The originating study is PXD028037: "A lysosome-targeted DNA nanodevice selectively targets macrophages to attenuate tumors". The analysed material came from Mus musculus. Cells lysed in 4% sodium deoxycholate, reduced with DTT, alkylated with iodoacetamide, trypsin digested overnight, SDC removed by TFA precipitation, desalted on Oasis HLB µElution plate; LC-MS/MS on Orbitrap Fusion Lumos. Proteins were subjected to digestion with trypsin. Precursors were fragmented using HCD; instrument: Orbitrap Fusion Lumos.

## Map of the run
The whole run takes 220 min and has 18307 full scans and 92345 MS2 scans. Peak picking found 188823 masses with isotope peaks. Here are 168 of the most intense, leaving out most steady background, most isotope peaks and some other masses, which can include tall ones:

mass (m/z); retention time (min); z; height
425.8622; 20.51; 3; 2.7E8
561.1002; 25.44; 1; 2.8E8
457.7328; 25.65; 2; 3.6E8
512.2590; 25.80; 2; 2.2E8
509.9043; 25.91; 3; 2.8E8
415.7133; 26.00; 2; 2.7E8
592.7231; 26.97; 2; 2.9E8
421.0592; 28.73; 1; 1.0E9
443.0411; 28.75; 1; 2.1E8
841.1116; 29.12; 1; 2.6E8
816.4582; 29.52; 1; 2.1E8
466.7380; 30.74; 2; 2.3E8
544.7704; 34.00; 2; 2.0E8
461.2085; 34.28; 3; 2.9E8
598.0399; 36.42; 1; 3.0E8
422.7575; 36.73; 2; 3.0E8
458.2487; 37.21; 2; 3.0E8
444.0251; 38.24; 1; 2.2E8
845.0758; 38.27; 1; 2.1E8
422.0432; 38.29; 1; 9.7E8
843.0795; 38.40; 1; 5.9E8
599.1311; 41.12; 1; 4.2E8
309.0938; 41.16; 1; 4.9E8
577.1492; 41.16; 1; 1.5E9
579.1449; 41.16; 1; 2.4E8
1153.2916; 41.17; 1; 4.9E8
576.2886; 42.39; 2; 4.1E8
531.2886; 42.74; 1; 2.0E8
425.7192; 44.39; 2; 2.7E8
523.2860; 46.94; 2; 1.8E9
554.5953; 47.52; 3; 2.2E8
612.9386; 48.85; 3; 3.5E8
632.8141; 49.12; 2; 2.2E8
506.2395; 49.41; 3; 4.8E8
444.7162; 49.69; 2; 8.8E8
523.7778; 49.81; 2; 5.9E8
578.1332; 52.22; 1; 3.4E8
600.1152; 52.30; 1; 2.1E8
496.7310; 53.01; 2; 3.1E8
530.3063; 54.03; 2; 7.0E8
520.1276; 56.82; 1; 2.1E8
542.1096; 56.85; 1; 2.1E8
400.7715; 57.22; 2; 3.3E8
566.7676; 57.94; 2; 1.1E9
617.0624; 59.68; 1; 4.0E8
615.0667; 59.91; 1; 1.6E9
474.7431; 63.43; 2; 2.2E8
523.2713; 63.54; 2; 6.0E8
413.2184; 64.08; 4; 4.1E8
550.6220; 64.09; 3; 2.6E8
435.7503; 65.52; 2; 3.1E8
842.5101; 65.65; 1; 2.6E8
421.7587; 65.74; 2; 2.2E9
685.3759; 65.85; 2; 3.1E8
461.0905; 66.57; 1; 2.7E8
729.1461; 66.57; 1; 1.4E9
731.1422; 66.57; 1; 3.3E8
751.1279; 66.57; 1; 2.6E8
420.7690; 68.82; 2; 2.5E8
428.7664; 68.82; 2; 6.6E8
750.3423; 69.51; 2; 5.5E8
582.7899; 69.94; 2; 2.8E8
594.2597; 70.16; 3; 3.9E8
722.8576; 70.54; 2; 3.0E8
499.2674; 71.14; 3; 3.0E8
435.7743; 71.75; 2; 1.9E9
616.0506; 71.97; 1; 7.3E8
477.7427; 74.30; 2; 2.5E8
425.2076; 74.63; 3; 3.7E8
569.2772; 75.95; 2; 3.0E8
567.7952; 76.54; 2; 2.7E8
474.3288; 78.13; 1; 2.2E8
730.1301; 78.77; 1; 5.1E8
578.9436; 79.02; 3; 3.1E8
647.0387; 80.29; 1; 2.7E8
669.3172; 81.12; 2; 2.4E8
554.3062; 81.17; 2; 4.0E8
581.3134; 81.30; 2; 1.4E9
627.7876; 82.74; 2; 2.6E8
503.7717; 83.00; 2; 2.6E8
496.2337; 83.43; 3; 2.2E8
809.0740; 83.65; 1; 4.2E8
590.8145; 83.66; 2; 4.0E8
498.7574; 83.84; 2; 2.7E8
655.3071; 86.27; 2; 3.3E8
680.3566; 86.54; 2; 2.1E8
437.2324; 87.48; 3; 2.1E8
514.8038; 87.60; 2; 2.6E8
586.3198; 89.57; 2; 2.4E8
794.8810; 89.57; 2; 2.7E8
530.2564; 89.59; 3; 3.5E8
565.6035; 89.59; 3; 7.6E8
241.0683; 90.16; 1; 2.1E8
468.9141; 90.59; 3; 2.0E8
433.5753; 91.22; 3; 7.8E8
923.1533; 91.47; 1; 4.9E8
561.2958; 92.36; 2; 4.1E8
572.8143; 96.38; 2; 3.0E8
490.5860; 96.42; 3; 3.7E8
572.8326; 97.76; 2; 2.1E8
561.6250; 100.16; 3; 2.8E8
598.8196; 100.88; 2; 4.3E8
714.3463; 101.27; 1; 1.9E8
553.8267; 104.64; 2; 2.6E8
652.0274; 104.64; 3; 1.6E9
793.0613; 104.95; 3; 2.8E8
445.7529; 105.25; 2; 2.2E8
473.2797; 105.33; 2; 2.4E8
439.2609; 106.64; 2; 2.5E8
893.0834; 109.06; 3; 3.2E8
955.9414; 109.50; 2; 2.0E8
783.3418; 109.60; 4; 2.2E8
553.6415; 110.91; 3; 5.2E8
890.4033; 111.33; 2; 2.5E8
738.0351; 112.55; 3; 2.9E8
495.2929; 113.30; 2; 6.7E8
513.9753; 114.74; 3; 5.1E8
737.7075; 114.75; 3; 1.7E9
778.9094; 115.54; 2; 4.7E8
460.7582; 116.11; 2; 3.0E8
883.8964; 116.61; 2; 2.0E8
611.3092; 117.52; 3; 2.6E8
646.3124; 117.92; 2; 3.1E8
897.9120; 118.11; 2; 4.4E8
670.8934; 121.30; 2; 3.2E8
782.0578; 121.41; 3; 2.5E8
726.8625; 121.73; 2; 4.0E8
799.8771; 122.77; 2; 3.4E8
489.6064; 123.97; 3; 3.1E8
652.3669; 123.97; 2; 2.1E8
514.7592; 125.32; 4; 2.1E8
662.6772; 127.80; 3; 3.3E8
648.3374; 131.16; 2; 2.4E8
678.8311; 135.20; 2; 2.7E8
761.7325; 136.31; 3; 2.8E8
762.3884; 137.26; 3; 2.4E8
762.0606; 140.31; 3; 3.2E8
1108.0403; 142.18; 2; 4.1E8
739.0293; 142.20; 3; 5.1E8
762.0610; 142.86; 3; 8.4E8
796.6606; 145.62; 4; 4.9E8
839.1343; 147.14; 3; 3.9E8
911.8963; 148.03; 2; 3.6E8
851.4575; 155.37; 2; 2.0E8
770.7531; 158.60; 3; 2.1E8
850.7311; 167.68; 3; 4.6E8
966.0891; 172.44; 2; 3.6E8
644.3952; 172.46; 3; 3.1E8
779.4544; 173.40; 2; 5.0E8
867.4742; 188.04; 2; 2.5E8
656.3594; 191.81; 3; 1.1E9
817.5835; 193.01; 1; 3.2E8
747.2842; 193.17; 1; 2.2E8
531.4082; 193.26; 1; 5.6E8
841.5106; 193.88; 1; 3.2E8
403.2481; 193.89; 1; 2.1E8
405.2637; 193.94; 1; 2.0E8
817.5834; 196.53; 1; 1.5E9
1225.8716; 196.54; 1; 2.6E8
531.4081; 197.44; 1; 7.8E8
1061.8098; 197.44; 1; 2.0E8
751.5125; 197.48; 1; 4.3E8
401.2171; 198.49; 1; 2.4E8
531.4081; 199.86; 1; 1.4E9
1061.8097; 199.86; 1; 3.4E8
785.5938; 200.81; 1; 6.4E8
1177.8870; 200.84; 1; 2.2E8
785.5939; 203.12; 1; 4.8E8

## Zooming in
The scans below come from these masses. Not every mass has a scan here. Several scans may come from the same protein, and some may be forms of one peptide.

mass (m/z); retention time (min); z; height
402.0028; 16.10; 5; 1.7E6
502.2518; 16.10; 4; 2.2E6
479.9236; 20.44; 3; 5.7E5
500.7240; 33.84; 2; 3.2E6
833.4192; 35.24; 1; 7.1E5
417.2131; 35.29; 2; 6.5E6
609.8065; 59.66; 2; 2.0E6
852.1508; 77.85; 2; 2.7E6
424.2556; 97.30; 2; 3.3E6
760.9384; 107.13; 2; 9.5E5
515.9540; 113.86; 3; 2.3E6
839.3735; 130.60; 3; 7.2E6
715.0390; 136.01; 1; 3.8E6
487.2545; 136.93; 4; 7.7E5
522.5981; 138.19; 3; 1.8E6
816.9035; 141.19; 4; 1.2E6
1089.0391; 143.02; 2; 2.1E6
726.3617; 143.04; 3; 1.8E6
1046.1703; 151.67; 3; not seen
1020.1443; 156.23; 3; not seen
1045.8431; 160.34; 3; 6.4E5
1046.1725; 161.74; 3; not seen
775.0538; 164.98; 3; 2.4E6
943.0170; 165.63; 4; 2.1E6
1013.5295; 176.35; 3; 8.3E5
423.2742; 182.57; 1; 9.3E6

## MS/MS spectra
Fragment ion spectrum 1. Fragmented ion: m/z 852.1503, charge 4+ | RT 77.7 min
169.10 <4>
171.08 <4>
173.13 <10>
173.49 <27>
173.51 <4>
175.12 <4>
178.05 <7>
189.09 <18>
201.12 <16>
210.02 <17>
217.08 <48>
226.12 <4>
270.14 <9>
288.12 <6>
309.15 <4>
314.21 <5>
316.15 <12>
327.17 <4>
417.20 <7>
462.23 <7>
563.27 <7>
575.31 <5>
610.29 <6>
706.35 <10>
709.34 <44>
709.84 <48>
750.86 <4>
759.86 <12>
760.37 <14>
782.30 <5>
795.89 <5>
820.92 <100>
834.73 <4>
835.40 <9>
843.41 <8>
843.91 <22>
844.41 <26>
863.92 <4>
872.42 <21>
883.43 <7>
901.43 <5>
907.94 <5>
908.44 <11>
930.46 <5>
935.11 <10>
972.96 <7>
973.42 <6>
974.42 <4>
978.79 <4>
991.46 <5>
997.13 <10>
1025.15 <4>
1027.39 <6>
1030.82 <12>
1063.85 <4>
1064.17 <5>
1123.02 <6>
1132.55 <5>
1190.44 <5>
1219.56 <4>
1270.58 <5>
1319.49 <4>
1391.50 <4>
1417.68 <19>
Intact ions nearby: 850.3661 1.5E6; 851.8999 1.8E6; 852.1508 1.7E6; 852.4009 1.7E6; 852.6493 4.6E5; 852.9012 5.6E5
Ions assigned:
- 175.12: y1 +R
- 462.23: y4 +ASE
- 575.31: y5 +L
- 706.35: y6 +M
- 843.41: y7 +H
- 930.46: y8 +S
- 1132.55: y10 +TT
- 1219.56: y11 +S
- 610.29: y11^2
- 1417.68: y13 +PT
- 709.34: y13^2
- 759.86: y14^2 +T
- 843.91: y16^2 +PA
- 872.42: y17^2 +G
- 907.94: y18^2 +A
- 217.08: b2 +SE
- 316.15: b3 +V
- 417.20: b4 +T
- 750.86: y14-H2O^2
- 835.40: y16-NH3^2
- 863.92: y17-NH3^2
- 189.09: a2
- 226.12: internal-AGP
- 270.14: internal-PAT
- 288.12: internal-TGE
- 327.17: internal-GPAT
- 709.84: y13^2 M+1
- 760.37: y14^2 M+1
- 844.41: y16^2 M+1
- 908.44: y18^2 M+1
Proposed sequence: SEVTGETSLEKN[+0.9840]GQEAGPATPTSTTSHMLASER as its M+1 isotope [strong, 85%]
Source protein: Interferon-activable protein 204 (Ifi204, P0DOV2) (or a close relative)

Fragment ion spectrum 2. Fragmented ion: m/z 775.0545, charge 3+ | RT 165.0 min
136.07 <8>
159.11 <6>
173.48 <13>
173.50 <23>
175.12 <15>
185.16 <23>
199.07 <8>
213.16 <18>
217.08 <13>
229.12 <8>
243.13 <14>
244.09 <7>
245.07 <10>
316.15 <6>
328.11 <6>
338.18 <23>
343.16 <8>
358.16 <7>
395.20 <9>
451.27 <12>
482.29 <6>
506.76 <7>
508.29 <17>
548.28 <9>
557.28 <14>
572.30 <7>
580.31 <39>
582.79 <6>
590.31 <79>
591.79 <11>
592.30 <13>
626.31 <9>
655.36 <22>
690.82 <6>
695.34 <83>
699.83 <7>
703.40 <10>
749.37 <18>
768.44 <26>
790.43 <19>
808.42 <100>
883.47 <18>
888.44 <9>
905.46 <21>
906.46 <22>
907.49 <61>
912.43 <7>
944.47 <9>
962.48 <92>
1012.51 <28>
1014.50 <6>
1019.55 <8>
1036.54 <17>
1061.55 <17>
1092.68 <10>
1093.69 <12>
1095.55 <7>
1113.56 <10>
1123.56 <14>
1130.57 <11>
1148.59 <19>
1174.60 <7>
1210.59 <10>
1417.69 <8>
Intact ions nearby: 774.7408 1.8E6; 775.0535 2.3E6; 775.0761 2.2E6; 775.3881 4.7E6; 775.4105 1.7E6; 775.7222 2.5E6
Ions assigned:
- 175.12: y1 +R
- 338.18: y2 +Y
- 451.27: y3 +L
- 580.31: y4 +E
- 695.34: y5 +D
- 808.42: y6 +L
- 907.49: y7 +V
- 1036.54: y8 +E
- 1123.56: y9 +S
- 1210.59: y10 +S
- 395.20: b4
- 508.29: b5 +L
- 655.36: b6 +F
- 768.44: b7 +I
- 883.47: b8 +D
- 1012.51: b9 +E
- 506.76: b9^2
- 1113.56: b10 +T
- 557.28: b10^2
- 1095.55: b10-H2O
- 548.28: b10-H2O^2
- 591.79: b11-H2O^2
- 699.83: b13-H2O^2
- 749.37: b14-H2O^2
- 159.11: a2
- 185.16: internal-VL-CO
- 199.07: internal-SE-H2O
- 213.16: internal-VL
- 217.08: internal-SE
- 229.12: internal-ID
- 243.13: internal-EL
- 245.07: internal-DE
- 316.15: internal-SEV
- 358.16: internal-IDE
- 136.07: imm Y
Proposed sequence: SVAHLFIDETSSEVLDELYR [very strong, 99%]
Source protein: Tumor necrosis factor alpha-induced protein 8-like protein 2 (Tnfaip8l2, Q9D8Y7)

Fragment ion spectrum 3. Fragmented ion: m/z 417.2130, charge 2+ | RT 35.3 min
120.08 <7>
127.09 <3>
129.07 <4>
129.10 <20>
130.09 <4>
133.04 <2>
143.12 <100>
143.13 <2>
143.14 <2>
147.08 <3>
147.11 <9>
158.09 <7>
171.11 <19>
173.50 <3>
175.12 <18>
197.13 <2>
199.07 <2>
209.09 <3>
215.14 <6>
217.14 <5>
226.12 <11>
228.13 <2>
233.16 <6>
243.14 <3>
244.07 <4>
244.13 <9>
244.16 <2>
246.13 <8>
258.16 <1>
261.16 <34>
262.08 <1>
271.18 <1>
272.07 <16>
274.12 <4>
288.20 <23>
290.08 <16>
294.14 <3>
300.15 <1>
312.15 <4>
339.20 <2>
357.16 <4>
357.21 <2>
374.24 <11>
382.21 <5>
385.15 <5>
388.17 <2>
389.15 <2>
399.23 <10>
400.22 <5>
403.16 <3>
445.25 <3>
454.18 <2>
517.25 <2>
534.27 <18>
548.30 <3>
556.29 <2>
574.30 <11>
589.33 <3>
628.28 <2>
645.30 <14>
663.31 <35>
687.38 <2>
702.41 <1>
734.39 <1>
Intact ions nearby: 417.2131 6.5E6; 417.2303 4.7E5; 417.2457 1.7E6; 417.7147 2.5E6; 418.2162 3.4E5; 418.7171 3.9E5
Ions assigned:
- 147.11: y1 +K
- 261.16: y2 +N
- 374.24: y3 +I
- 534.27: y4 +C[+57.0215]
- 663.31: y5 +E
- 171.11: b2 +GL
- 300.15: b3 +E
- 129.10: y1-H2O
- 130.09: y1-NH3
- 244.13: y2-NH3
- 357.21: y3-NH3
- 517.25: y4-NH3
- 645.30: y5-H2O
- 143.12: a2
- 228.13: internal-IN
- 246.13: internal-C[+57.0215]I-CO
- 262.08: internal-EC[+57.0215]-CO
- 272.07: internal-EC[+57.0215]-H2O
- 274.12: internal-C[+57.0215]I
- 290.08: internal-EC[+57.0215]
- 385.15: internal-LEC[+57.0215]-H2O
- 388.17: internal-C[+57.0215]IN
- 403.16: internal-LEC[+57.0215]
- 133.04: imm C(cam)
Proposed sequence: GLEC[+57.0215]INK [very strong, 99%]
Source protein: Interferon-activable protein 204 (Ifi204, P0DOV2) (or a close relative)

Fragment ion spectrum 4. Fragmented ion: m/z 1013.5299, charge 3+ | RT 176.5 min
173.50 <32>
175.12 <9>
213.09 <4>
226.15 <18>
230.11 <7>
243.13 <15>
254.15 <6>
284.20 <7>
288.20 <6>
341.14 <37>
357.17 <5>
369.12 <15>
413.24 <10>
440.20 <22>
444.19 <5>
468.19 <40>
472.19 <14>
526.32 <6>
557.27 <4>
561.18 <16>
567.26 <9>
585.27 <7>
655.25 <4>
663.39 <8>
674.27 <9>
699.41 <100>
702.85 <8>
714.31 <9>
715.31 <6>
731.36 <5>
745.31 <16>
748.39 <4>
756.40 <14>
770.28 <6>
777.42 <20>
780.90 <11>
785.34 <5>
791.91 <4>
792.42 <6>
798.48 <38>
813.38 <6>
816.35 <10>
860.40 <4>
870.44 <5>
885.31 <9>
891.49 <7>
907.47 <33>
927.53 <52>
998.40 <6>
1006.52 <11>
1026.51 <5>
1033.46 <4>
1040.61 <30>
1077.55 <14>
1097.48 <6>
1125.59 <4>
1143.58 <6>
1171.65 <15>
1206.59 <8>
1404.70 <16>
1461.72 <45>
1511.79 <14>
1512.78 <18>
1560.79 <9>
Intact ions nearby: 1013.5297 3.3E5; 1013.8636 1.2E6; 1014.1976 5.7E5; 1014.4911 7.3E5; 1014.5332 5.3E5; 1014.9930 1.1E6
Ions assigned:
- 175.12: y1 +R
- 288.20: y2 +I
- 699.41: y6
- 798.48: y7 +V
- 927.53: y8 +E
- 1040.61: y9 +I
- 1171.65: y10 +M
- 1511.79: y13 +PDQ
- 756.40: y13^2
- 791.91: y14^2 +A
- 284.20: b3 +GIL
- 413.24: b4 +E
- 526.32: b5 +I
- 870.44: b8 +NET
- 1143.58: b11 +SSV
- 1026.51: b10-H2O
- 1125.59: b11-H2O
- 341.14: internal-PDQ
- 472.19: internal-PDQM
- 585.27: internal-PDQMI
- 714.31: internal-PDQMIE
- 792.42: y14^2 M+1
- 1512.78: y13 M+1
Proposed sequence: GILEINETSSVLEAAPDQMIEVPNSIIR [very strong, 99%]
Source protein: Interferon-activable protein 204 (Ifi204, P0DOV2)

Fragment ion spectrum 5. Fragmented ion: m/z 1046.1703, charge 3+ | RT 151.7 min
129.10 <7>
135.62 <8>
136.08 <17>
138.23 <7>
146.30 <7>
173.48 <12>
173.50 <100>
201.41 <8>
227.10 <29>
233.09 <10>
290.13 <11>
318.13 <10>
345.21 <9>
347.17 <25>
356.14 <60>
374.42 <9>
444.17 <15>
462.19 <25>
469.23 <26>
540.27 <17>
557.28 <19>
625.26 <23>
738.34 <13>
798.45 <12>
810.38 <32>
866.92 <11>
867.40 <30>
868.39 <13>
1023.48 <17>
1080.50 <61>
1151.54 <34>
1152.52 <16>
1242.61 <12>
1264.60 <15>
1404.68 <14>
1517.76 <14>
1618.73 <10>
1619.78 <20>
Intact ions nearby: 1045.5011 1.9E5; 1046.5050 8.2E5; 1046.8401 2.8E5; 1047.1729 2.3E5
Ions assigned:
- 347.17: y3 +GDR
- 462.19: y4 +N[+0.9840]
- 625.26: y5 +Y
- 738.34: y6 +I
- 867.40: y7 +E
- 1023.48: y9 +GV
- 1080.50: y10 +G
- 1151.54: y11 +A
- 1264.60: y12 +I
- 1619.78: y15 +PEE
- 810.38: y15^2
- 866.92: y16^2 +L
- 557.28: b5
- 798.45: b7 +QI
- 1404.68: b12
- 1517.76: b13 +L
- 227.10: b2-NH3
- 540.27: b5-NH3
- 356.14: internal-PEE
- 444.17: internal-DQEA
- 469.23: internal-LPEE
- 136.08: imm Y
Proposed sequence: KDVDVQIDQEAYLPEEIAGGVEIYN[+0.9840]GDR [strong, 90%]
Source protein: V-type proton ATPase subunit E 1 (Atp6v1e1, P50518)

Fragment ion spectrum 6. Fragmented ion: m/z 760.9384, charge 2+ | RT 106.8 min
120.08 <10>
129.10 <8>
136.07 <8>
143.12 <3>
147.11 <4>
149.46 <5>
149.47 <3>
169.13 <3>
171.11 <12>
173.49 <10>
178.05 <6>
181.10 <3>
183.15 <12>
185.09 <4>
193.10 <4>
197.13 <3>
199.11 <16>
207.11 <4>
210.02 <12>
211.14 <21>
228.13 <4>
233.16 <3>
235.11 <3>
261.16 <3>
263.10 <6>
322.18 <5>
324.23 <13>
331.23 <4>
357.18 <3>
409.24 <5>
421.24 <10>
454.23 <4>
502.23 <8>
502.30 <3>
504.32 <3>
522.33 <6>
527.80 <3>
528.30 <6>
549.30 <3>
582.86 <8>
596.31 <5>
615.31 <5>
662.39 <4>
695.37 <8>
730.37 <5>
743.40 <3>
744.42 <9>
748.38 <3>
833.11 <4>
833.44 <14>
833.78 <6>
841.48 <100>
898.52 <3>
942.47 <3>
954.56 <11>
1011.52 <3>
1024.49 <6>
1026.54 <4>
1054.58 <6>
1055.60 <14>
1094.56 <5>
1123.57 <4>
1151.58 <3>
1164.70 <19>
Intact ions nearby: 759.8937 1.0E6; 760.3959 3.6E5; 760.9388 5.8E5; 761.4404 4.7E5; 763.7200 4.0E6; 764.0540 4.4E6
Ions assigned:
- 147.11: y1 +K
- 744.42: y8
- 841.48: y9 +P
- 421.24: y9^2
- 954.56: y10 +L
- 1164.70: y12 +PL
- 582.86: y12^2
- 357.18: b4
- 454.23: b5 +P
- 129.10: y1-H2O
- 549.30: b6-H2O
- 662.39: b7-H2O
- 228.13: a3
- 324.23: internal-PLL
- 409.24: internal-PTPL
- 522.33: internal-PTPLL
Proposed sequence: SAPTPLLPPSATAAVK [strong, 90%]
Source protein: KH domain-containing, RNA-binding, signal transduction-associated protein 1 (Khdrbs1, Q60749)

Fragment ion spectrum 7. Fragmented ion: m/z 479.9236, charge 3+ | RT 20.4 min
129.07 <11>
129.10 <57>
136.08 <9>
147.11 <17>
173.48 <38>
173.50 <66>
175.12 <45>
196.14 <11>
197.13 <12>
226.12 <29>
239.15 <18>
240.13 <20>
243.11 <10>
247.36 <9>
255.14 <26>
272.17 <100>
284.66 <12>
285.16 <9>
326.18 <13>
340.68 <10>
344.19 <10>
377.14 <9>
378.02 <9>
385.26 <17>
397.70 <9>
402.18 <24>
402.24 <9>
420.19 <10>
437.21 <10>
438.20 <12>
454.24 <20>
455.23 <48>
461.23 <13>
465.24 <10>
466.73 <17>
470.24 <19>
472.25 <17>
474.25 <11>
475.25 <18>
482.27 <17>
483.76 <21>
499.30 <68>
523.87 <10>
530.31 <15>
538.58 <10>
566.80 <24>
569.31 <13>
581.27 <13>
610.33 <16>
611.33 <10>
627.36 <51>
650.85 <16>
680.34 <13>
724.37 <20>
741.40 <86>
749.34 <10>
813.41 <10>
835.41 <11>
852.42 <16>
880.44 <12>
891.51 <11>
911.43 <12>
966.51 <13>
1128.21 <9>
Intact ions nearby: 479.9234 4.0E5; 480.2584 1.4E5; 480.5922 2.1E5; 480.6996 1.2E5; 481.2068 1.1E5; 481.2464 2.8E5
Ions assigned:
- 175.12: y1 +R
- 272.17: y2 +P
- 385.26: y3 +I
- 499.30: y4 +N
- 627.36: y5 +Q
- 741.40: y6 +N
- 966.51: y8 +PQ
- 483.76: y8^2
- 344.19: b3 +QKS
- 472.25: b4 +Q
- 569.31: b5 +P
- 285.16: b5^2
- 470.24: b8^2 +QNQ
- 255.14: y2-NH3
- 482.27: y4-NH3
- 610.33: y5-NH3
- 724.37: y6-NH3
- 852.42: y7-NH3
- 475.25: y8-NH3^2
- 239.15: b2-H2O
- 240.13: b2-NH3
- 326.18: b3-H2O
- 454.24: b4-H2O
- 455.23: b4-NH3
- 680.34: b6-NH3
- 340.68: b6-NH3^2
- 397.70: b7-NH3^2
- 461.23: b8-H2O^2
- 474.25: p-NH3^3
- 226.12: internal-QP
- 243.11: internal-QN
Proposed sequence: QKSQPQNQNIPR [very strong, 99%]
Source protein: Interferon-activable protein 204 (Ifi204, P0DOV2) (or a close relative)

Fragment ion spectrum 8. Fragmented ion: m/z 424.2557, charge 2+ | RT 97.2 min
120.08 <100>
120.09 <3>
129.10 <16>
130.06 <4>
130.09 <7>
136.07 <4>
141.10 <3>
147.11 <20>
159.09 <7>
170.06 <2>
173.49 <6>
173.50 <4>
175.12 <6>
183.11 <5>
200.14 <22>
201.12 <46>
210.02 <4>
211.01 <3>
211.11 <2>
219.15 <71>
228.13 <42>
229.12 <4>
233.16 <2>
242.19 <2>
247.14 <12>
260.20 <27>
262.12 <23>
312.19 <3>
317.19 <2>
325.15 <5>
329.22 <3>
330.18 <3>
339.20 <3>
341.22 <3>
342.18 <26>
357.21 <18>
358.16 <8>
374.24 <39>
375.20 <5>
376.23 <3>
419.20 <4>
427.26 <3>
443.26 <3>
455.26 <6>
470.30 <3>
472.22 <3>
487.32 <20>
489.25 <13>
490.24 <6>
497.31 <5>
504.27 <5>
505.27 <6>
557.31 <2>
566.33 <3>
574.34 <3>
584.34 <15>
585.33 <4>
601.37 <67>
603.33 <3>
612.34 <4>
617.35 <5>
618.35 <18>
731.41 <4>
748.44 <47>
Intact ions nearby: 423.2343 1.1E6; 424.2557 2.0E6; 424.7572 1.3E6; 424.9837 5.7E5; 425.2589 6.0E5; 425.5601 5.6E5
Ions assigned:
- 147.11: y1 +K
- 260.20: y2 +L
- 374.24: y3 +N
- 487.32: y4 +I
- 601.37: y5 +N
- 748.44: y6 +F
- 247.14: b2 +VF
- 129.10: y1-H2O
- 130.09: y1-NH3
- 242.19: y2-H2O
- 357.21: y3-NH3
- 470.30: y4-NH3
- 584.34: y5-NH3
- 731.41: y6-NH3
- 219.15: a2
- 200.14: internal-NI-CO
- 228.13: internal-NI
- 262.12: internal-FN
- 341.22: internal-INL
- 342.18: internal-NIN
- 375.20: internal-FNI
- 455.26: internal-NINL
- 489.25: internal-FNIN
- 120.08: imm F
Proposed sequence: VFNINLK [very strong, 99%]
Source protein: Interferon-activable protein 204 (Ifi204, P0DOV2) (or a close relative)

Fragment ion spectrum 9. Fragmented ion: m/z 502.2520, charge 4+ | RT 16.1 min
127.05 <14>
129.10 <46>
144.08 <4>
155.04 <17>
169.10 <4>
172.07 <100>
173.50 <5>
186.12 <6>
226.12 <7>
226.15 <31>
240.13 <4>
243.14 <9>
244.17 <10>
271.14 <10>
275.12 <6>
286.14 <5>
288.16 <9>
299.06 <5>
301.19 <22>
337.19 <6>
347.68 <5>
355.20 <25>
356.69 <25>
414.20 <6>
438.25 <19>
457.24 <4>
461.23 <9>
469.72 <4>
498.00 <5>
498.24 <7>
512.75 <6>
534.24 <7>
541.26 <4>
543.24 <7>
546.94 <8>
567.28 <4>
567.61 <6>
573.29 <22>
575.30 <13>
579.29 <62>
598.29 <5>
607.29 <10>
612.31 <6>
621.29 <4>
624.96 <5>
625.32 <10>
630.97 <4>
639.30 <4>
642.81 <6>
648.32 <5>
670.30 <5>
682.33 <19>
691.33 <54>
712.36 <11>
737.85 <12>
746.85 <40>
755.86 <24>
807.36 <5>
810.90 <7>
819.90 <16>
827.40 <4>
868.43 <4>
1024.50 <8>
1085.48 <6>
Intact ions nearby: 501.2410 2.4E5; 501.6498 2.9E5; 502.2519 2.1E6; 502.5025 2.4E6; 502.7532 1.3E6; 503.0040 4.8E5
Ions assigned:
- 244.17: y2 +PK
- 301.19: y3 +G
- 438.25: y4 +H
- 575.30: y5 +H
- 288.16: y5^2
- 712.36: y6 +H
- 356.69: y6^2
- 827.40: y7 +D
- 414.20: y7^2
- 1085.48: y9 +EE
- 543.24: y9^2
- 607.29: y10^2 +K
- 642.81: y11^2 +A
- 691.33: y12^2 +P
- 461.23: y12^3
- 755.86: y13^2 +E
- 819.90: y14^2 +K
- 546.94: y14^3
- 868.43: y15^2 +P
- 579.29: y15^3
- 612.31: y16^3 +V
- 172.07: b2 +GN
- 271.14: b3 +V
- 625.32: b6 +PKE
- 129.10: y1-H2O
- 226.15: y2-H2O
- 469.72: y8-H2O^2
- 534.24: y9-H2O^2
- 598.29: y10-H2O^2
- 682.33: y12-H2O^2
- 746.85: y13-H2O^2
- 810.90: y14-H2O^2
- 155.04: b2-NH3
- 240.13: b5-NH3^2
- 639.30: b12-NH3^2
- 144.08: a2
- 243.14: a3
- 498.00: p-NH3^4
- 169.10: internal-PA
- 275.12: internal-HH
- 337.19: internal-PKE-H2O
- 355.20: internal-PKE
- 670.30: internal-PAKEED
Proposed sequence: GNVPKEPAKEEDHHHGPK [very strong, 99%]
Source protein: Interferon-activable protein 204 (Ifi204, P0DOV2)

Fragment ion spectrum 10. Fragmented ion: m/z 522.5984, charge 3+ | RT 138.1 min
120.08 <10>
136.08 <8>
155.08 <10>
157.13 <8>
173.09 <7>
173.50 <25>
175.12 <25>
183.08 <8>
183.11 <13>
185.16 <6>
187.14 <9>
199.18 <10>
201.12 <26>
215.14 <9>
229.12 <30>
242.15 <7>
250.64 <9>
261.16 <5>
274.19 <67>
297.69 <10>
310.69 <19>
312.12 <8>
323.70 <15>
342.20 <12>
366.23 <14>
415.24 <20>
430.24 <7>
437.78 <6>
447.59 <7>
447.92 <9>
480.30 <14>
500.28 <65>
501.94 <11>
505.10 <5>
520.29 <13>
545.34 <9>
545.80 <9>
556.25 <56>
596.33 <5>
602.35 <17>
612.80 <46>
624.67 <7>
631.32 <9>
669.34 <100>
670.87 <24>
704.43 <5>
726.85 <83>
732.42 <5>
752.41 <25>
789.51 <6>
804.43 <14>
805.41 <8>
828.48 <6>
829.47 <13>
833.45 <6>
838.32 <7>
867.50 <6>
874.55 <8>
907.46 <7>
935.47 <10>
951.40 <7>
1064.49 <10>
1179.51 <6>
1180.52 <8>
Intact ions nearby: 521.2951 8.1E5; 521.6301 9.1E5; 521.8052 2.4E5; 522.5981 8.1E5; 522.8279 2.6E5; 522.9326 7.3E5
Ions assigned: none made
Proposed sequence: unassigned

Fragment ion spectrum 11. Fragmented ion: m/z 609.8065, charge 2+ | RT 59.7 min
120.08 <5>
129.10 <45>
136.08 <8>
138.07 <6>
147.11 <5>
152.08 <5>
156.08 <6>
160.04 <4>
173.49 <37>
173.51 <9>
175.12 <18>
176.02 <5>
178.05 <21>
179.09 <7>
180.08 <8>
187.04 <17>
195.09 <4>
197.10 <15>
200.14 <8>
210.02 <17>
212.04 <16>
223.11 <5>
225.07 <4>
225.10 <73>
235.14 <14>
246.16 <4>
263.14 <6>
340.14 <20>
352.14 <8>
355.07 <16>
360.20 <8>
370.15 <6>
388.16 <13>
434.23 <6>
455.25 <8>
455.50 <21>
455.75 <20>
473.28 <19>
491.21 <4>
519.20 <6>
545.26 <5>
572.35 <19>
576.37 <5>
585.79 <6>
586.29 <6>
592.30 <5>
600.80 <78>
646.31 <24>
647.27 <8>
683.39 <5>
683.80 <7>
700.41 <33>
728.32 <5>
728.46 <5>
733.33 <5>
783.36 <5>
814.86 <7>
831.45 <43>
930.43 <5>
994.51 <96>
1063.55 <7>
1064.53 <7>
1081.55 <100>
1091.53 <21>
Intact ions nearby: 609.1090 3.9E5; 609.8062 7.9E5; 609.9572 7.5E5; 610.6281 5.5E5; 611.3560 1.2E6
Ions assigned:
- 175.12: y1 +R
- 246.16: y2 +A
- 360.20: y3 +N
- 473.28: y4 +I
- 572.35: y5 +V
- 700.41: y6 +Q
- 831.45: y7 +M
- 994.51: y8 +Y
- 1081.55: y9 +S
- 225.10: b2 +HS
- 388.16: b3 +Y
- 519.20: b4 +M
- 683.39: y6-NH3
- 1063.55: y9-H2O
- 1064.53: y9-NH3
- 370.15: b3-H2O
- 728.32: b6-H2O
- 197.10: a2
- 491.21: a4
- 600.80: p-H2O^2
- 136.08: imm Y
Proposed sequence: HSYMQVINAR [very strong, 99%]
Source protein: Interferon-activable protein 204 (Ifi204, P0DOV2)

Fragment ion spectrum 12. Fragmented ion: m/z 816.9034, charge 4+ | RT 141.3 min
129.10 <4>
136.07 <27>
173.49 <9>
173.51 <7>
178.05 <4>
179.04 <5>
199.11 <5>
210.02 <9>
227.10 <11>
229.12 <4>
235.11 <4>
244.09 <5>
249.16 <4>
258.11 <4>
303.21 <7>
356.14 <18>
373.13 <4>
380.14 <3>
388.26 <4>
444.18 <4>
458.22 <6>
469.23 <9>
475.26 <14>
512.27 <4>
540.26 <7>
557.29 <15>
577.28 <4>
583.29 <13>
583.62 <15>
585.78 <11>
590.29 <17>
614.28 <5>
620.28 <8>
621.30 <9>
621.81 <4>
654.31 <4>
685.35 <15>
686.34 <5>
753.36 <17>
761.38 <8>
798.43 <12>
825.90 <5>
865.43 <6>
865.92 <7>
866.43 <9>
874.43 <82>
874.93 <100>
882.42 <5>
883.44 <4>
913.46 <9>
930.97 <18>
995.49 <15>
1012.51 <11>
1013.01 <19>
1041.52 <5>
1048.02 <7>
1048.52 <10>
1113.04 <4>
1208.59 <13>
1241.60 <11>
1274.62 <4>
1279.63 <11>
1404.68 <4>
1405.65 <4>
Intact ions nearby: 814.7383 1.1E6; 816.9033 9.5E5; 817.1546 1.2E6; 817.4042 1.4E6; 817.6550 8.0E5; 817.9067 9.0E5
Relative to scan 5, this peptide measures about 128.10 Da heavier. The peaks in common include that scan's b5, b7 and b12. Moved by the same mass: scan 5's y3 to 475.26 (y4 here), y4 to 590.29 (y5 here), y5 to 753.36 (y6 here), y6 to 866.43 (y7 here), y7 to 995.49 (y8 here).
Ions assigned:
- 303.21: y2 +RK
- 475.26: y4 +GD
- 590.29: y5 +N[+0.9840]
- 753.36: y6 +Y
- 866.43: y7 +I
- 995.49: y8 +E
- 1208.59: y11 +GGV
- 1279.63: y12 +A
- 761.38: y14^2 +EI
- 825.90: y15^2 +E
- 874.43: y16^2 +P
- 583.29: y16^3
- 930.97: y17^2 +L
- 1012.51: y18^2 +Y
- 1048.02: y19^2 +A
- 458.22: b4
- 557.29: b5 +V
- 685.35: b6 +Q
- 798.43: b7 +I
- 913.46: b8 +D
- 1041.52: b9 +Q
- 585.78: b10^2 +E
- 1241.60: b11 +A
- 621.30: b11^2
- 1404.68: b12 +Y
- 129.10: y1-H2O
- 865.43: y16-H2O^2
- 865.92: y16-NH3^2
- 227.10: b2-NH3
- 540.26: b5-NH3
- 1048.52: b19-H2O^2
- 229.12: internal-ID
- 235.11: internal-AY
- 244.09: internal-DQ
- 258.11: internal-QE
- 356.14: internal-PEE
- 373.13: internal-DQE
- 469.23: internal-LPEE
- 136.07: imm Y
- 583.62: y16^3 M+1
- 874.93: y16^2 M+1
- 1013.01: y18^2 M+1
Proposed sequence: KDVDVQIDQEAYLPEEIAGGVEIYN[+0.9840]GDRK [very strong, 99%]
Source protein: V-type proton ATPase subunit E 1 (Atp6v1e1, P50518)

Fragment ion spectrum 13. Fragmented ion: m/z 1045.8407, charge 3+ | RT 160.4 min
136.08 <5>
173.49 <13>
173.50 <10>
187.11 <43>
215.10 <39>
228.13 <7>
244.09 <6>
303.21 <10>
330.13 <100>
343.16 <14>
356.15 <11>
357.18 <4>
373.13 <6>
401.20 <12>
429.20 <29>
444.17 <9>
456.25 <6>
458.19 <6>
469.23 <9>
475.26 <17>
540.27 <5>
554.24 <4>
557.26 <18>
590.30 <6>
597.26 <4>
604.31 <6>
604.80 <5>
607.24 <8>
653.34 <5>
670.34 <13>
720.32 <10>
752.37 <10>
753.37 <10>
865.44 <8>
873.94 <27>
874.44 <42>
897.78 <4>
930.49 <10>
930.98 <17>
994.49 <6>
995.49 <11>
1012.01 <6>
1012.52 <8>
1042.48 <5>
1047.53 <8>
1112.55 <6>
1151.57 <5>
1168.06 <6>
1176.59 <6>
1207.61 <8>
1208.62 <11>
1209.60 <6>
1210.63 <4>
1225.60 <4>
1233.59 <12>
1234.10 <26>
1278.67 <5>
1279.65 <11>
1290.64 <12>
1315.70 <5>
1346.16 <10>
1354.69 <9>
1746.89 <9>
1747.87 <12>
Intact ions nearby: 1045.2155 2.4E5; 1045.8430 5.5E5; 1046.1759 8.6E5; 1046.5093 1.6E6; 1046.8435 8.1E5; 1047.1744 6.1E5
Ions assigned:
- 303.21: y2 +RK
- 475.26: y4 +GD
- 752.37: y6 +YN
- 865.44: y7 +I
- 994.49: y8 +E
- 1207.61: y11 +GGV
- 604.31: y11^2
- 1746.89: y16
- 873.94: y16^2
- 930.49: y17^2 +L
- 1012.01: y18^2 +Y
- 1047.53: y19^2 +A
- 1233.59: y22^2 +DQE
- 215.10: b2 +DV
- 330.13: b3 +D
- 429.20: b4 +V
- 557.26: b5 +Q
- 670.34: b6 +I
- 1042.48: b9 +DQE
- 187.11: a2
- 401.20: a4
- 228.13: internal-VQ
- 244.09: internal-DQ
- 343.16: internal-DVQ
- 356.15: internal-PEE
- 357.18: internal-QID
- 373.13: internal-DQE
- 444.17: internal-DQEA
- 469.23: internal-LPEE
- 540.27: internal-PEEIA
- 136.08: imm Y
- 874.44: y16^2 M+1
- 1012.52: y18^2 M+1
- 1208.62: y11 M+1
- 1234.10: y22^2 M+1
Proposed sequence: DVDVQIDQEAYLPEEIAGGVEIYNGDRK [very strong, 99%]
Source protein: V-type proton ATPase subunit E 1 (Atp6v1e1, P50518)

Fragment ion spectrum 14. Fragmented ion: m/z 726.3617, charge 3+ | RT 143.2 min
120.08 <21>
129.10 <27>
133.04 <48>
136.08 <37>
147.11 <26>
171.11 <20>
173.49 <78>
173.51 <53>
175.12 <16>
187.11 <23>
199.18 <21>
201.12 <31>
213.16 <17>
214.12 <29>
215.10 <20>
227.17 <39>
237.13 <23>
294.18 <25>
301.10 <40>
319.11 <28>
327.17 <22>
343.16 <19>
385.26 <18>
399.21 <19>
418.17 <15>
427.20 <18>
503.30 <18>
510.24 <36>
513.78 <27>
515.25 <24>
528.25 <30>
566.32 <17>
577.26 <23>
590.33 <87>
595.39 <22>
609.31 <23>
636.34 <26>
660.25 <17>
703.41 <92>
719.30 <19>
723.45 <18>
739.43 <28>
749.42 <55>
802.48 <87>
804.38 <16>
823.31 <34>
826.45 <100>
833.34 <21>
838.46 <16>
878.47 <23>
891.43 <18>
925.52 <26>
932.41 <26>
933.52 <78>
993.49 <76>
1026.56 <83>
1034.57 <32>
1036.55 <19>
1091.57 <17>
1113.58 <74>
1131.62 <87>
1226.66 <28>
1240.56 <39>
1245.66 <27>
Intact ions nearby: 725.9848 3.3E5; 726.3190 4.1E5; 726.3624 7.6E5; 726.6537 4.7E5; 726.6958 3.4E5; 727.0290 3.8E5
Ions assigned:
- 175.12: y1 +R
- 503.30: y4 +NTL
- 590.33: y5 +S
- 703.41: y6 +I
- 802.48: y7 +V
- 933.52: y8 +M
- 1034.57: y9 +T
- 1131.62: y10 +P
- 566.32: y10^2
- 1245.66: y11 +N
- 319.11: b3 +ASC[+57.0215]
- 418.17: b4 +V
- 719.30: b7 +SDV
- 833.34: b8 +N
- 932.41: b9 +V
- 301.10: b3-H2O
- 133.04: imm C(cam)
Proposed sequence: ASC[+57.0215]VSDVNVNPTMVISNTLR [very strong, 99%]
Source protein: Interferon-activable protein 204 (Ifi204, P0DOV2)

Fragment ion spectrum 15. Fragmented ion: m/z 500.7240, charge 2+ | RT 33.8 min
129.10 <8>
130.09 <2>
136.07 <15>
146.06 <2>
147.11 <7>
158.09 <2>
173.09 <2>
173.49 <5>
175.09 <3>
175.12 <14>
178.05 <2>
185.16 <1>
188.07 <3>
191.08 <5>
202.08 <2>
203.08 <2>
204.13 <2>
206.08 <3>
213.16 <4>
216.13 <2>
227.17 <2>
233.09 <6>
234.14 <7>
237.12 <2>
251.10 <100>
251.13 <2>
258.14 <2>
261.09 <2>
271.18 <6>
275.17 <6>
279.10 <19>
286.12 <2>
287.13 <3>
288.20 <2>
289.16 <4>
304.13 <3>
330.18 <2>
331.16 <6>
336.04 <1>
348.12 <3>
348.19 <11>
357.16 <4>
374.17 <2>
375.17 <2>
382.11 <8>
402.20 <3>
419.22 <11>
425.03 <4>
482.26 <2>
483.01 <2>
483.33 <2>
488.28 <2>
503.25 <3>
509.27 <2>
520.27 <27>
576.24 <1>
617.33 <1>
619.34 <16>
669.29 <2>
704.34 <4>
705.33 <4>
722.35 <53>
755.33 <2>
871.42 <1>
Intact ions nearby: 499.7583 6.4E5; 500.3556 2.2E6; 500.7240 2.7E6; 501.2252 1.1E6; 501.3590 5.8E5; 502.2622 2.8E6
Ions assigned:
- 147.11: y1 +K
- 275.17: y3 +GA
- 251.10: b2 +YS
- 129.10: y1-H2O
- 130.09: y1-NH3
- 258.14: y3-NH3
- 237.12: y5-NH3^2
- 233.09: b2-H2O
- 136.07: imm Y
Proposed sequence: YSMETNGAK [strong, 85%]
Source protein: Histone-lysine N-methyltransferase KMT5C (Kmt5c, Q6Q783)

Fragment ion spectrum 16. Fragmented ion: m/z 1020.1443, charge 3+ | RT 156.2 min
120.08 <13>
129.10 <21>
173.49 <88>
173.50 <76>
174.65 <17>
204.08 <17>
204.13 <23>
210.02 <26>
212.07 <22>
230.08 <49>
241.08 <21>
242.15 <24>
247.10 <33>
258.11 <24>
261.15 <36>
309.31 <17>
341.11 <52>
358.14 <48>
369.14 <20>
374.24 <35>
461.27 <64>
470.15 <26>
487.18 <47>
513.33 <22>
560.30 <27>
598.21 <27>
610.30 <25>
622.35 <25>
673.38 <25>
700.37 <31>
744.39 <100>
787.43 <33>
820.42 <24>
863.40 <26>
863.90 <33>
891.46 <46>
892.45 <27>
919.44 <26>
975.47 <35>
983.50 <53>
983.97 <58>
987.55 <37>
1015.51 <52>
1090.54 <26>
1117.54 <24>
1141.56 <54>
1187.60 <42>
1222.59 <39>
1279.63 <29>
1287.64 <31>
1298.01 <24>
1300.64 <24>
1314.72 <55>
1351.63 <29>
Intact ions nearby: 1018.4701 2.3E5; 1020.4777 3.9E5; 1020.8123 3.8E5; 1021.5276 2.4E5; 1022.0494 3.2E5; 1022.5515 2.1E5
Ions assigned:
- 204.13: y2 +GK
- 374.24: y4 +GL
- 461.27: y5 +S
- 744.39: y8 +PAD
- 891.46: y9 +F
- 919.44: y17^2
- 1090.54: y20^2 +TIQ
- 1222.59: y22^2 +YT
- 230.08: b2 +DN
- 358.14: b3 +Q
- 487.18: b4 +E
- 129.10: y1-H2O
- 212.07: b2-H2O
- 341.11: b3-NH3
- 470.15: b4-NH3
- 598.21: b5-NH3
- 120.08: imm F
Proposed sequence: DNQEQYTTIQIANMMEEKFPADSGLGK [strong, 90%]
Source protein: Interferon-activable protein 204 (Ifi204, P0DOV2) (or a close relative)

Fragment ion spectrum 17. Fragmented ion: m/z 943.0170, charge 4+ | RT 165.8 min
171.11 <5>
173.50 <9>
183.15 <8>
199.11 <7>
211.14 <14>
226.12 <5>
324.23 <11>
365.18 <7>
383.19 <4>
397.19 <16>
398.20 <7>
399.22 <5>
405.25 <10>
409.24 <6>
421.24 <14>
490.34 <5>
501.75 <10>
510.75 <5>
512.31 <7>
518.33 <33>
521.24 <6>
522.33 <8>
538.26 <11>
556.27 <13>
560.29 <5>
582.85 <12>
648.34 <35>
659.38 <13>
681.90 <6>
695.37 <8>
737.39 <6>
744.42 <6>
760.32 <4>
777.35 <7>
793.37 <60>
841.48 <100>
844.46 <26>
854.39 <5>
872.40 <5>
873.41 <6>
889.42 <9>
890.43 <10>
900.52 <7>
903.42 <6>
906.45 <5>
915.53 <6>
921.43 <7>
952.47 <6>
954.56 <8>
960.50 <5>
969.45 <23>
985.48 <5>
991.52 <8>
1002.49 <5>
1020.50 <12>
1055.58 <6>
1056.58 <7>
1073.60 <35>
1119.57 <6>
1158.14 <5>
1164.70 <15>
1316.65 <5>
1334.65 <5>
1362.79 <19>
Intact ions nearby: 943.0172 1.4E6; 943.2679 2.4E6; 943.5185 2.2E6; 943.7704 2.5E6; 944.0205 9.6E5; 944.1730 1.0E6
Relative to scan 6, the neutral mass is about 2248.18 Da heavier. Recurring here: that scan's y8, y9, y9^2, y10, y12 and y12^2.
Ions assigned:
- 744.42: y8
- 841.48: y9 +P
- 421.24: y9^2
- 954.56: y10 +L
- 1164.70: y12 +PL
- 582.85: y12^2
- 1362.79: y14 +PT
- 681.90: y14^2
- 556.27: b6
- 1073.60: b11
- 538.26: b6-H2O
- 1055.58: b11-H2O
- 324.23: internal-PLL
- 383.19: internal-PPST
- 398.20: internal-PATQ
- 405.25: internal-PPPL
- 409.24: internal-PTPL
- 518.33: internal-PPPLL
- 522.33: internal-PTPLL
- 1056.58: b11-H2O M+1
Proposed sequence: ASPATQPPPLLPPSTPGPDATVVGSAPTPLLPPSATAAVK [weak, 60%]
Source protein: KH domain-containing, RNA-binding, signal transduction-associated protein 1 (Khdrbs1, Q60749), if the peptide is right
Another precursor seems to contribute: SSEM[+15.9949]NVLIPTEGGDFNEFPVPEQFK, charge 3, m/z 943.11; its peaks: y5 648.34, b7 777.35, y7 844.46, b8 890.43, y8 991.52

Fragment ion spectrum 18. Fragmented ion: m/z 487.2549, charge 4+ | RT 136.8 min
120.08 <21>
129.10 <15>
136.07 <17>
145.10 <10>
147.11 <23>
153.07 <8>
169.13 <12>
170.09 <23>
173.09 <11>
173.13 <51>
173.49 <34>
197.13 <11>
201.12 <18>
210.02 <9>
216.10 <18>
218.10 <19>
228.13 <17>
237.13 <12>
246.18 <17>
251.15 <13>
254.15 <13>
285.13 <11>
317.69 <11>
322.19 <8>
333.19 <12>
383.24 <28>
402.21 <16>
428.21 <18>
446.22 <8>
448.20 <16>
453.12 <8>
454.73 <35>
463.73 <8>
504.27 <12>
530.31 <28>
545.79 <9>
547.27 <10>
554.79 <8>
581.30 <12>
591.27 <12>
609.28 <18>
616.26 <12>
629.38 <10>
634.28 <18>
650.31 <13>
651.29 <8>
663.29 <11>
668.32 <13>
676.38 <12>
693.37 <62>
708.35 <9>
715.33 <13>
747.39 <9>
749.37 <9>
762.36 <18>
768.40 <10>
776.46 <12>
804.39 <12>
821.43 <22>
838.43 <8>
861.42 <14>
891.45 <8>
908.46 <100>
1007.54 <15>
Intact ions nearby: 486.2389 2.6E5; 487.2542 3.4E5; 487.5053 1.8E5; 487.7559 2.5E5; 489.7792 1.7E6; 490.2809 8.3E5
Ions assigned:
- 147.11: y1 +K
- 246.18: y2 +V
- 383.24: y3 +H
- 530.31: y4 +F
- 693.37: y5 +Y
- 821.43: y6 +Q
- 908.46: y7 +S
- 454.73: y7^2
- 1007.54: y8 +V
- 504.27: y8^2
- 554.79: y9^2 +T
- 668.32: b6
- 838.43: b8 +VA
- 129.10: y1-H2O
- 446.22: y7-NH3^2
- 545.79: y9-H2O^2
- 581.30: y10-H2O^2
- 650.31: b6-H2O
- 651.29: b6-NH3
- 218.10: a2
- 145.10: internal-AT-CO
- 173.09: internal-AT
- 173.13: internal-TV-CO
- 201.12: internal-TV
- 216.10: internal-SQ
- 237.13: internal-HV
- 251.15: internal-LH
- 285.13: internal-FH
- 322.19: internal-LHA
- 547.27: internal-YFHV
- 120.08: imm F
- 136.07: imm Y
Proposed sequence: NMLHATVATVSQYFHVK [very strong, 99%]
Source protein: Interferon-activable protein 204 (Ifi204, P0DOV2)

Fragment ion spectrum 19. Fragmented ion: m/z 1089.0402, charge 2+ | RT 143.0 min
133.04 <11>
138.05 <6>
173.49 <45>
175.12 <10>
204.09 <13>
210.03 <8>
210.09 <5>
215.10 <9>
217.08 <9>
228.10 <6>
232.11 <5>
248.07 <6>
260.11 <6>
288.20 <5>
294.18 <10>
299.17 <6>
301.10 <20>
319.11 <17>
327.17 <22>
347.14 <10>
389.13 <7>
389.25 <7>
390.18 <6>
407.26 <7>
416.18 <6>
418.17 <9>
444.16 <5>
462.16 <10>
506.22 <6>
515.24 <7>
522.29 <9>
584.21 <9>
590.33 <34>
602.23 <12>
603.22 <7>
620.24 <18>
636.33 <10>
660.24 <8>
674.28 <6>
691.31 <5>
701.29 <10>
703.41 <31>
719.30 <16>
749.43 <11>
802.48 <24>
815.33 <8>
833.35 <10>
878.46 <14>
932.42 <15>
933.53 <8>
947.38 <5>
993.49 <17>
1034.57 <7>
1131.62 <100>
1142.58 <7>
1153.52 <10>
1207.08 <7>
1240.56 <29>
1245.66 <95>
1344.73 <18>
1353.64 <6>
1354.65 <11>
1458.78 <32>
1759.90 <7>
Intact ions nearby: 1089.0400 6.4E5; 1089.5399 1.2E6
Same neutral mass as scan 14, at another charge and at about the same time. The peaks in common include that scan's y1, y5, y6, y7, y8, y9, y10 and y11.
Ions assigned:
- 175.12: y1 +R
- 288.20: y2 +L
- 389.25: y3 +T
- 590.33: y5 +SN
- 703.41: y6 +I
- 802.48: y7 +V
- 933.53: y8 +M
- 1034.57: y9 +T
- 1131.62: y10 +P
- 1245.66: y11 +N
- 1344.73: y12 +V
- 1458.78: y13 +N
- 1759.90: y16 +SDV
- 319.11: b3 +ASC[+57.0215]
- 418.17: b4 +V
- 620.24: b6 +SD
- 719.30: b7 +V
- 833.35: b8 +N
- 932.42: b9 +V
- 301.10: b3-H2O
- 602.23: b6-H2O
- 701.29: b7-H2O
- 815.33: b8-H2O
- 390.18: a4
- 691.31: a7
- 215.10: internal-DV
- 232.11: internal-C[+57.0215]V-CO
- 248.07: internal-SC[+57.0215]
- 260.11: internal-C[+57.0215]V
- 347.14: internal-SC[+57.0215]V
- 416.18: internal-SDVN
- 462.16: internal-C[+57.0215]VSD
- 133.04: imm C(cam)
Proposed sequence: ASC[+57.0215]VSDVNVNPTMVISNTLR [very strong, 99%]
Source protein: Interferon-activable protein 204 (Ifi204, P0DOV2)

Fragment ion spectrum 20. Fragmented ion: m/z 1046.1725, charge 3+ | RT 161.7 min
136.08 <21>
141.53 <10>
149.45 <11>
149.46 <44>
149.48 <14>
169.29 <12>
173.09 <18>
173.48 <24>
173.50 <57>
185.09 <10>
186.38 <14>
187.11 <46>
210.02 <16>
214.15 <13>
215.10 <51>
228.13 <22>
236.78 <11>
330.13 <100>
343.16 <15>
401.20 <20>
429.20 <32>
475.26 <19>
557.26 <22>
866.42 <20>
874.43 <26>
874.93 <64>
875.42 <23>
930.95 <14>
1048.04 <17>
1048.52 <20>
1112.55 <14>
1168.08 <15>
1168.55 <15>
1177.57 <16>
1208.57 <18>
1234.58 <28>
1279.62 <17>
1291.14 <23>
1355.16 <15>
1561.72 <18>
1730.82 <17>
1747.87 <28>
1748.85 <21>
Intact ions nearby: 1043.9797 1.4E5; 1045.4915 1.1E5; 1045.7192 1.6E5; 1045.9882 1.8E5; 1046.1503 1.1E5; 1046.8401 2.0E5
Against scan 13, the neutral mass is about 1.00 Da heavier. The peaks in common include that scan's b2, b3, b4, b5 and y4. Moved by the same mass, divided by the ion's charge: scan 13's y7 to 866.42, y16 to 1747.87, y16^2 to 874.43, y19^2 to 1048.04.
Ions assigned:
- 475.26: y4
- 866.42: y7 +IYN[+0.9840]
- 1208.57: y11
- 1279.62: y12 +A
- 1747.87: y16
- 874.43: y16^2
- 930.95: y17^2 +L
- 1048.04: y19^2 +AY
- 1112.55: y20^2 +E
- 215.10: b2 +DV
- 330.13: b3 +D
- 429.20: b4 +V
- 557.26: b5 +Q
- 1730.82: y16-NH3
- 1168.08: y21-NH3^2
- 187.11: a2
- 401.20: a4
- 228.13: internal-VQ
- 343.16: internal-DVQ
- 136.08: imm Y
Proposed sequence: DVDVQIDQEAYLPEEIAGGVEIYN[+0.9840]GDRK [strong, 85%]
Source protein: V-type proton ATPase subunit E 1 (Atp6v1e1, P50518)

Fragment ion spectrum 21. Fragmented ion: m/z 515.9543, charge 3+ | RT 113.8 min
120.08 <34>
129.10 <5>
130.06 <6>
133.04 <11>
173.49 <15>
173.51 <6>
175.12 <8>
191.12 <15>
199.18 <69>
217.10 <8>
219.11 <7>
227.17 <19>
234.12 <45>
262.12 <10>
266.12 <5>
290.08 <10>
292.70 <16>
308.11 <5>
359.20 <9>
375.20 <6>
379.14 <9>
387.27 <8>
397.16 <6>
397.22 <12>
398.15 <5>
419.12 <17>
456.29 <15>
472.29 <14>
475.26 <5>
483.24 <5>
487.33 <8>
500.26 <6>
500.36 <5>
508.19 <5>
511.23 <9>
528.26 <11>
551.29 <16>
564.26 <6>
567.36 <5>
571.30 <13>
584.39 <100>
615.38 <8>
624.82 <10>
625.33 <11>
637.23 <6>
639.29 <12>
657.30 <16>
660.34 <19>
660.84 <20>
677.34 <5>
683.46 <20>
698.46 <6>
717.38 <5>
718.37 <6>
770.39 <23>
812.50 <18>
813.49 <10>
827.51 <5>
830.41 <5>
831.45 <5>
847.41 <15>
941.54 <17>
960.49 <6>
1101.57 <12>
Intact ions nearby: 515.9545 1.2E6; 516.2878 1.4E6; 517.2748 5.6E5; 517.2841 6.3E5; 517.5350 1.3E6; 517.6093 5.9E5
Ions assigned:
- 487.33: y4
- 584.39: y5 +P
- 292.70: y5^2
- 683.46: y6 +V
- 812.50: y7 +E
- 941.54: y8 +E
- 1101.57: y9 +C[+57.0215]
- 551.29: y9^2
- 624.82: y10^2 +F
- 660.34: y11^2 +A
- 227.17: b2 +LI
- 129.10: y1-H2O
- 567.36: y5-NH3
- 199.18: a2
- 191.12: internal-AF-CO
- 219.11: internal-AF
- 290.08: internal-C[+57.0215]E
- 308.11: internal-FC[+57.0215]
- 379.14: internal-AFC[+57.0215]
- 419.12: internal-C[+57.0215]EE
- 120.08: imm F
- 133.04: imm C(cam)
- 625.33: y10^2 M+1
- 660.84: y11^2 M+1
Proposed sequence: LIAFC[+57.0215]EEVPALRK [very strong, 99%]
Source protein: Interferon-activable protein 204 (Ifi204, P0DOV2)

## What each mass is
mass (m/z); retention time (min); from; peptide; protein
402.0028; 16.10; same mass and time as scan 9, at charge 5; GNVPKEPAKEEDHHHGPK; Ifi204
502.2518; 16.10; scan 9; GNVPKEPAKEEDHHHGPK; Ifi204
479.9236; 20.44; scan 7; QKSQPQNQNIPR; Ifi204 (or a close relative)
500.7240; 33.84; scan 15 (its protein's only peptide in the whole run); YSMETNGAK; Kmt5c (rests on one peptide)
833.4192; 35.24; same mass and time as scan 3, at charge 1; GLEC[+57.0215]INK; Ifi204 (or a close relative)
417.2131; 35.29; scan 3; GLEC[+57.0215]INK; Ifi204 (or a close relative)
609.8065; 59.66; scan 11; HSYMQVINAR; Ifi204
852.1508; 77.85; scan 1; SEVTGETSLEKN[+0.9840]GQEAGPATPTSTTSHMLASER as its M+1 isotope; Ifi204 (or a close relative)
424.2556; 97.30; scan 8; VFNINLK; Ifi204 (or a close relative)
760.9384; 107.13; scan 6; SAPTPLLPPSATAAVK; Khdrbs1
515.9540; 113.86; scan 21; LIAFC[+57.0215]EEVPALRK; Ifi204
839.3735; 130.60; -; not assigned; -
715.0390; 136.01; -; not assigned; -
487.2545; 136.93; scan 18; NMLHATVATVSQYFHVK; Ifi204
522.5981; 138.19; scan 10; not assigned; -
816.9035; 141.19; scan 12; KDVDVQIDQEAYLPEEIAGGVEIYN[+0.9840]GDRK; Atp6v1e1
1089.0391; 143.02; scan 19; ASC[+57.0215]VSDVNVNPTMVISNTLR; Ifi204
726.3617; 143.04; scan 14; ASC[+57.0215]VSDVNVNPTMVISNTLR; Ifi204
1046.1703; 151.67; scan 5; KDVDVQIDQEAYLPEEIAGGVEIYN[+0.9840]GDR; Atp6v1e1
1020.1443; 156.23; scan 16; DNQEQYTTIQIANMMEEKFPADSGLGK; Ifi204 (or a close relative)
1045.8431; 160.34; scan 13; DVDVQIDQEAYLPEEIAGGVEIYNGDRK; Atp6v1e1
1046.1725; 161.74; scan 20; DVDVQIDQEAYLPEEIAGGVEIYN[+0.9840]GDRK; Atp6v1e1
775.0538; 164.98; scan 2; SVAHLFIDETSSEVLDELYR; Tnfaip8l2
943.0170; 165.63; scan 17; ASPATQPPPLLPPSTPGPDATVVGSAPTPLLPPSATAAVK (uncertain); Khdrbs1, if the peptide is right
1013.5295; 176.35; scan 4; GILEINETSSVLEAAPDQMIEVPNSIIR; Ifi204
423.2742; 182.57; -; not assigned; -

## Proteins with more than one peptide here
- Scans 1, 3, 4, 7, 8, 9, 11, 14, 16, 18, 19 and 21: 11 peptides of Interferon-activable protein 204 (Ifi204, P0DOV2). These scans cover residues 13-19, 38-77, 87-119, 209-220, 251-274, 293-320, 416-433, 502-521 and 609-618 of its 619 residues. 5 of the peptides could also come from a close relative.
- Scans 5, 12, 13 and 20: 3 peptides of V-type proton ATPase subunit E 1 (Atp6v1e1, P50518). These scans cover residues 161-189 of its 226 residues.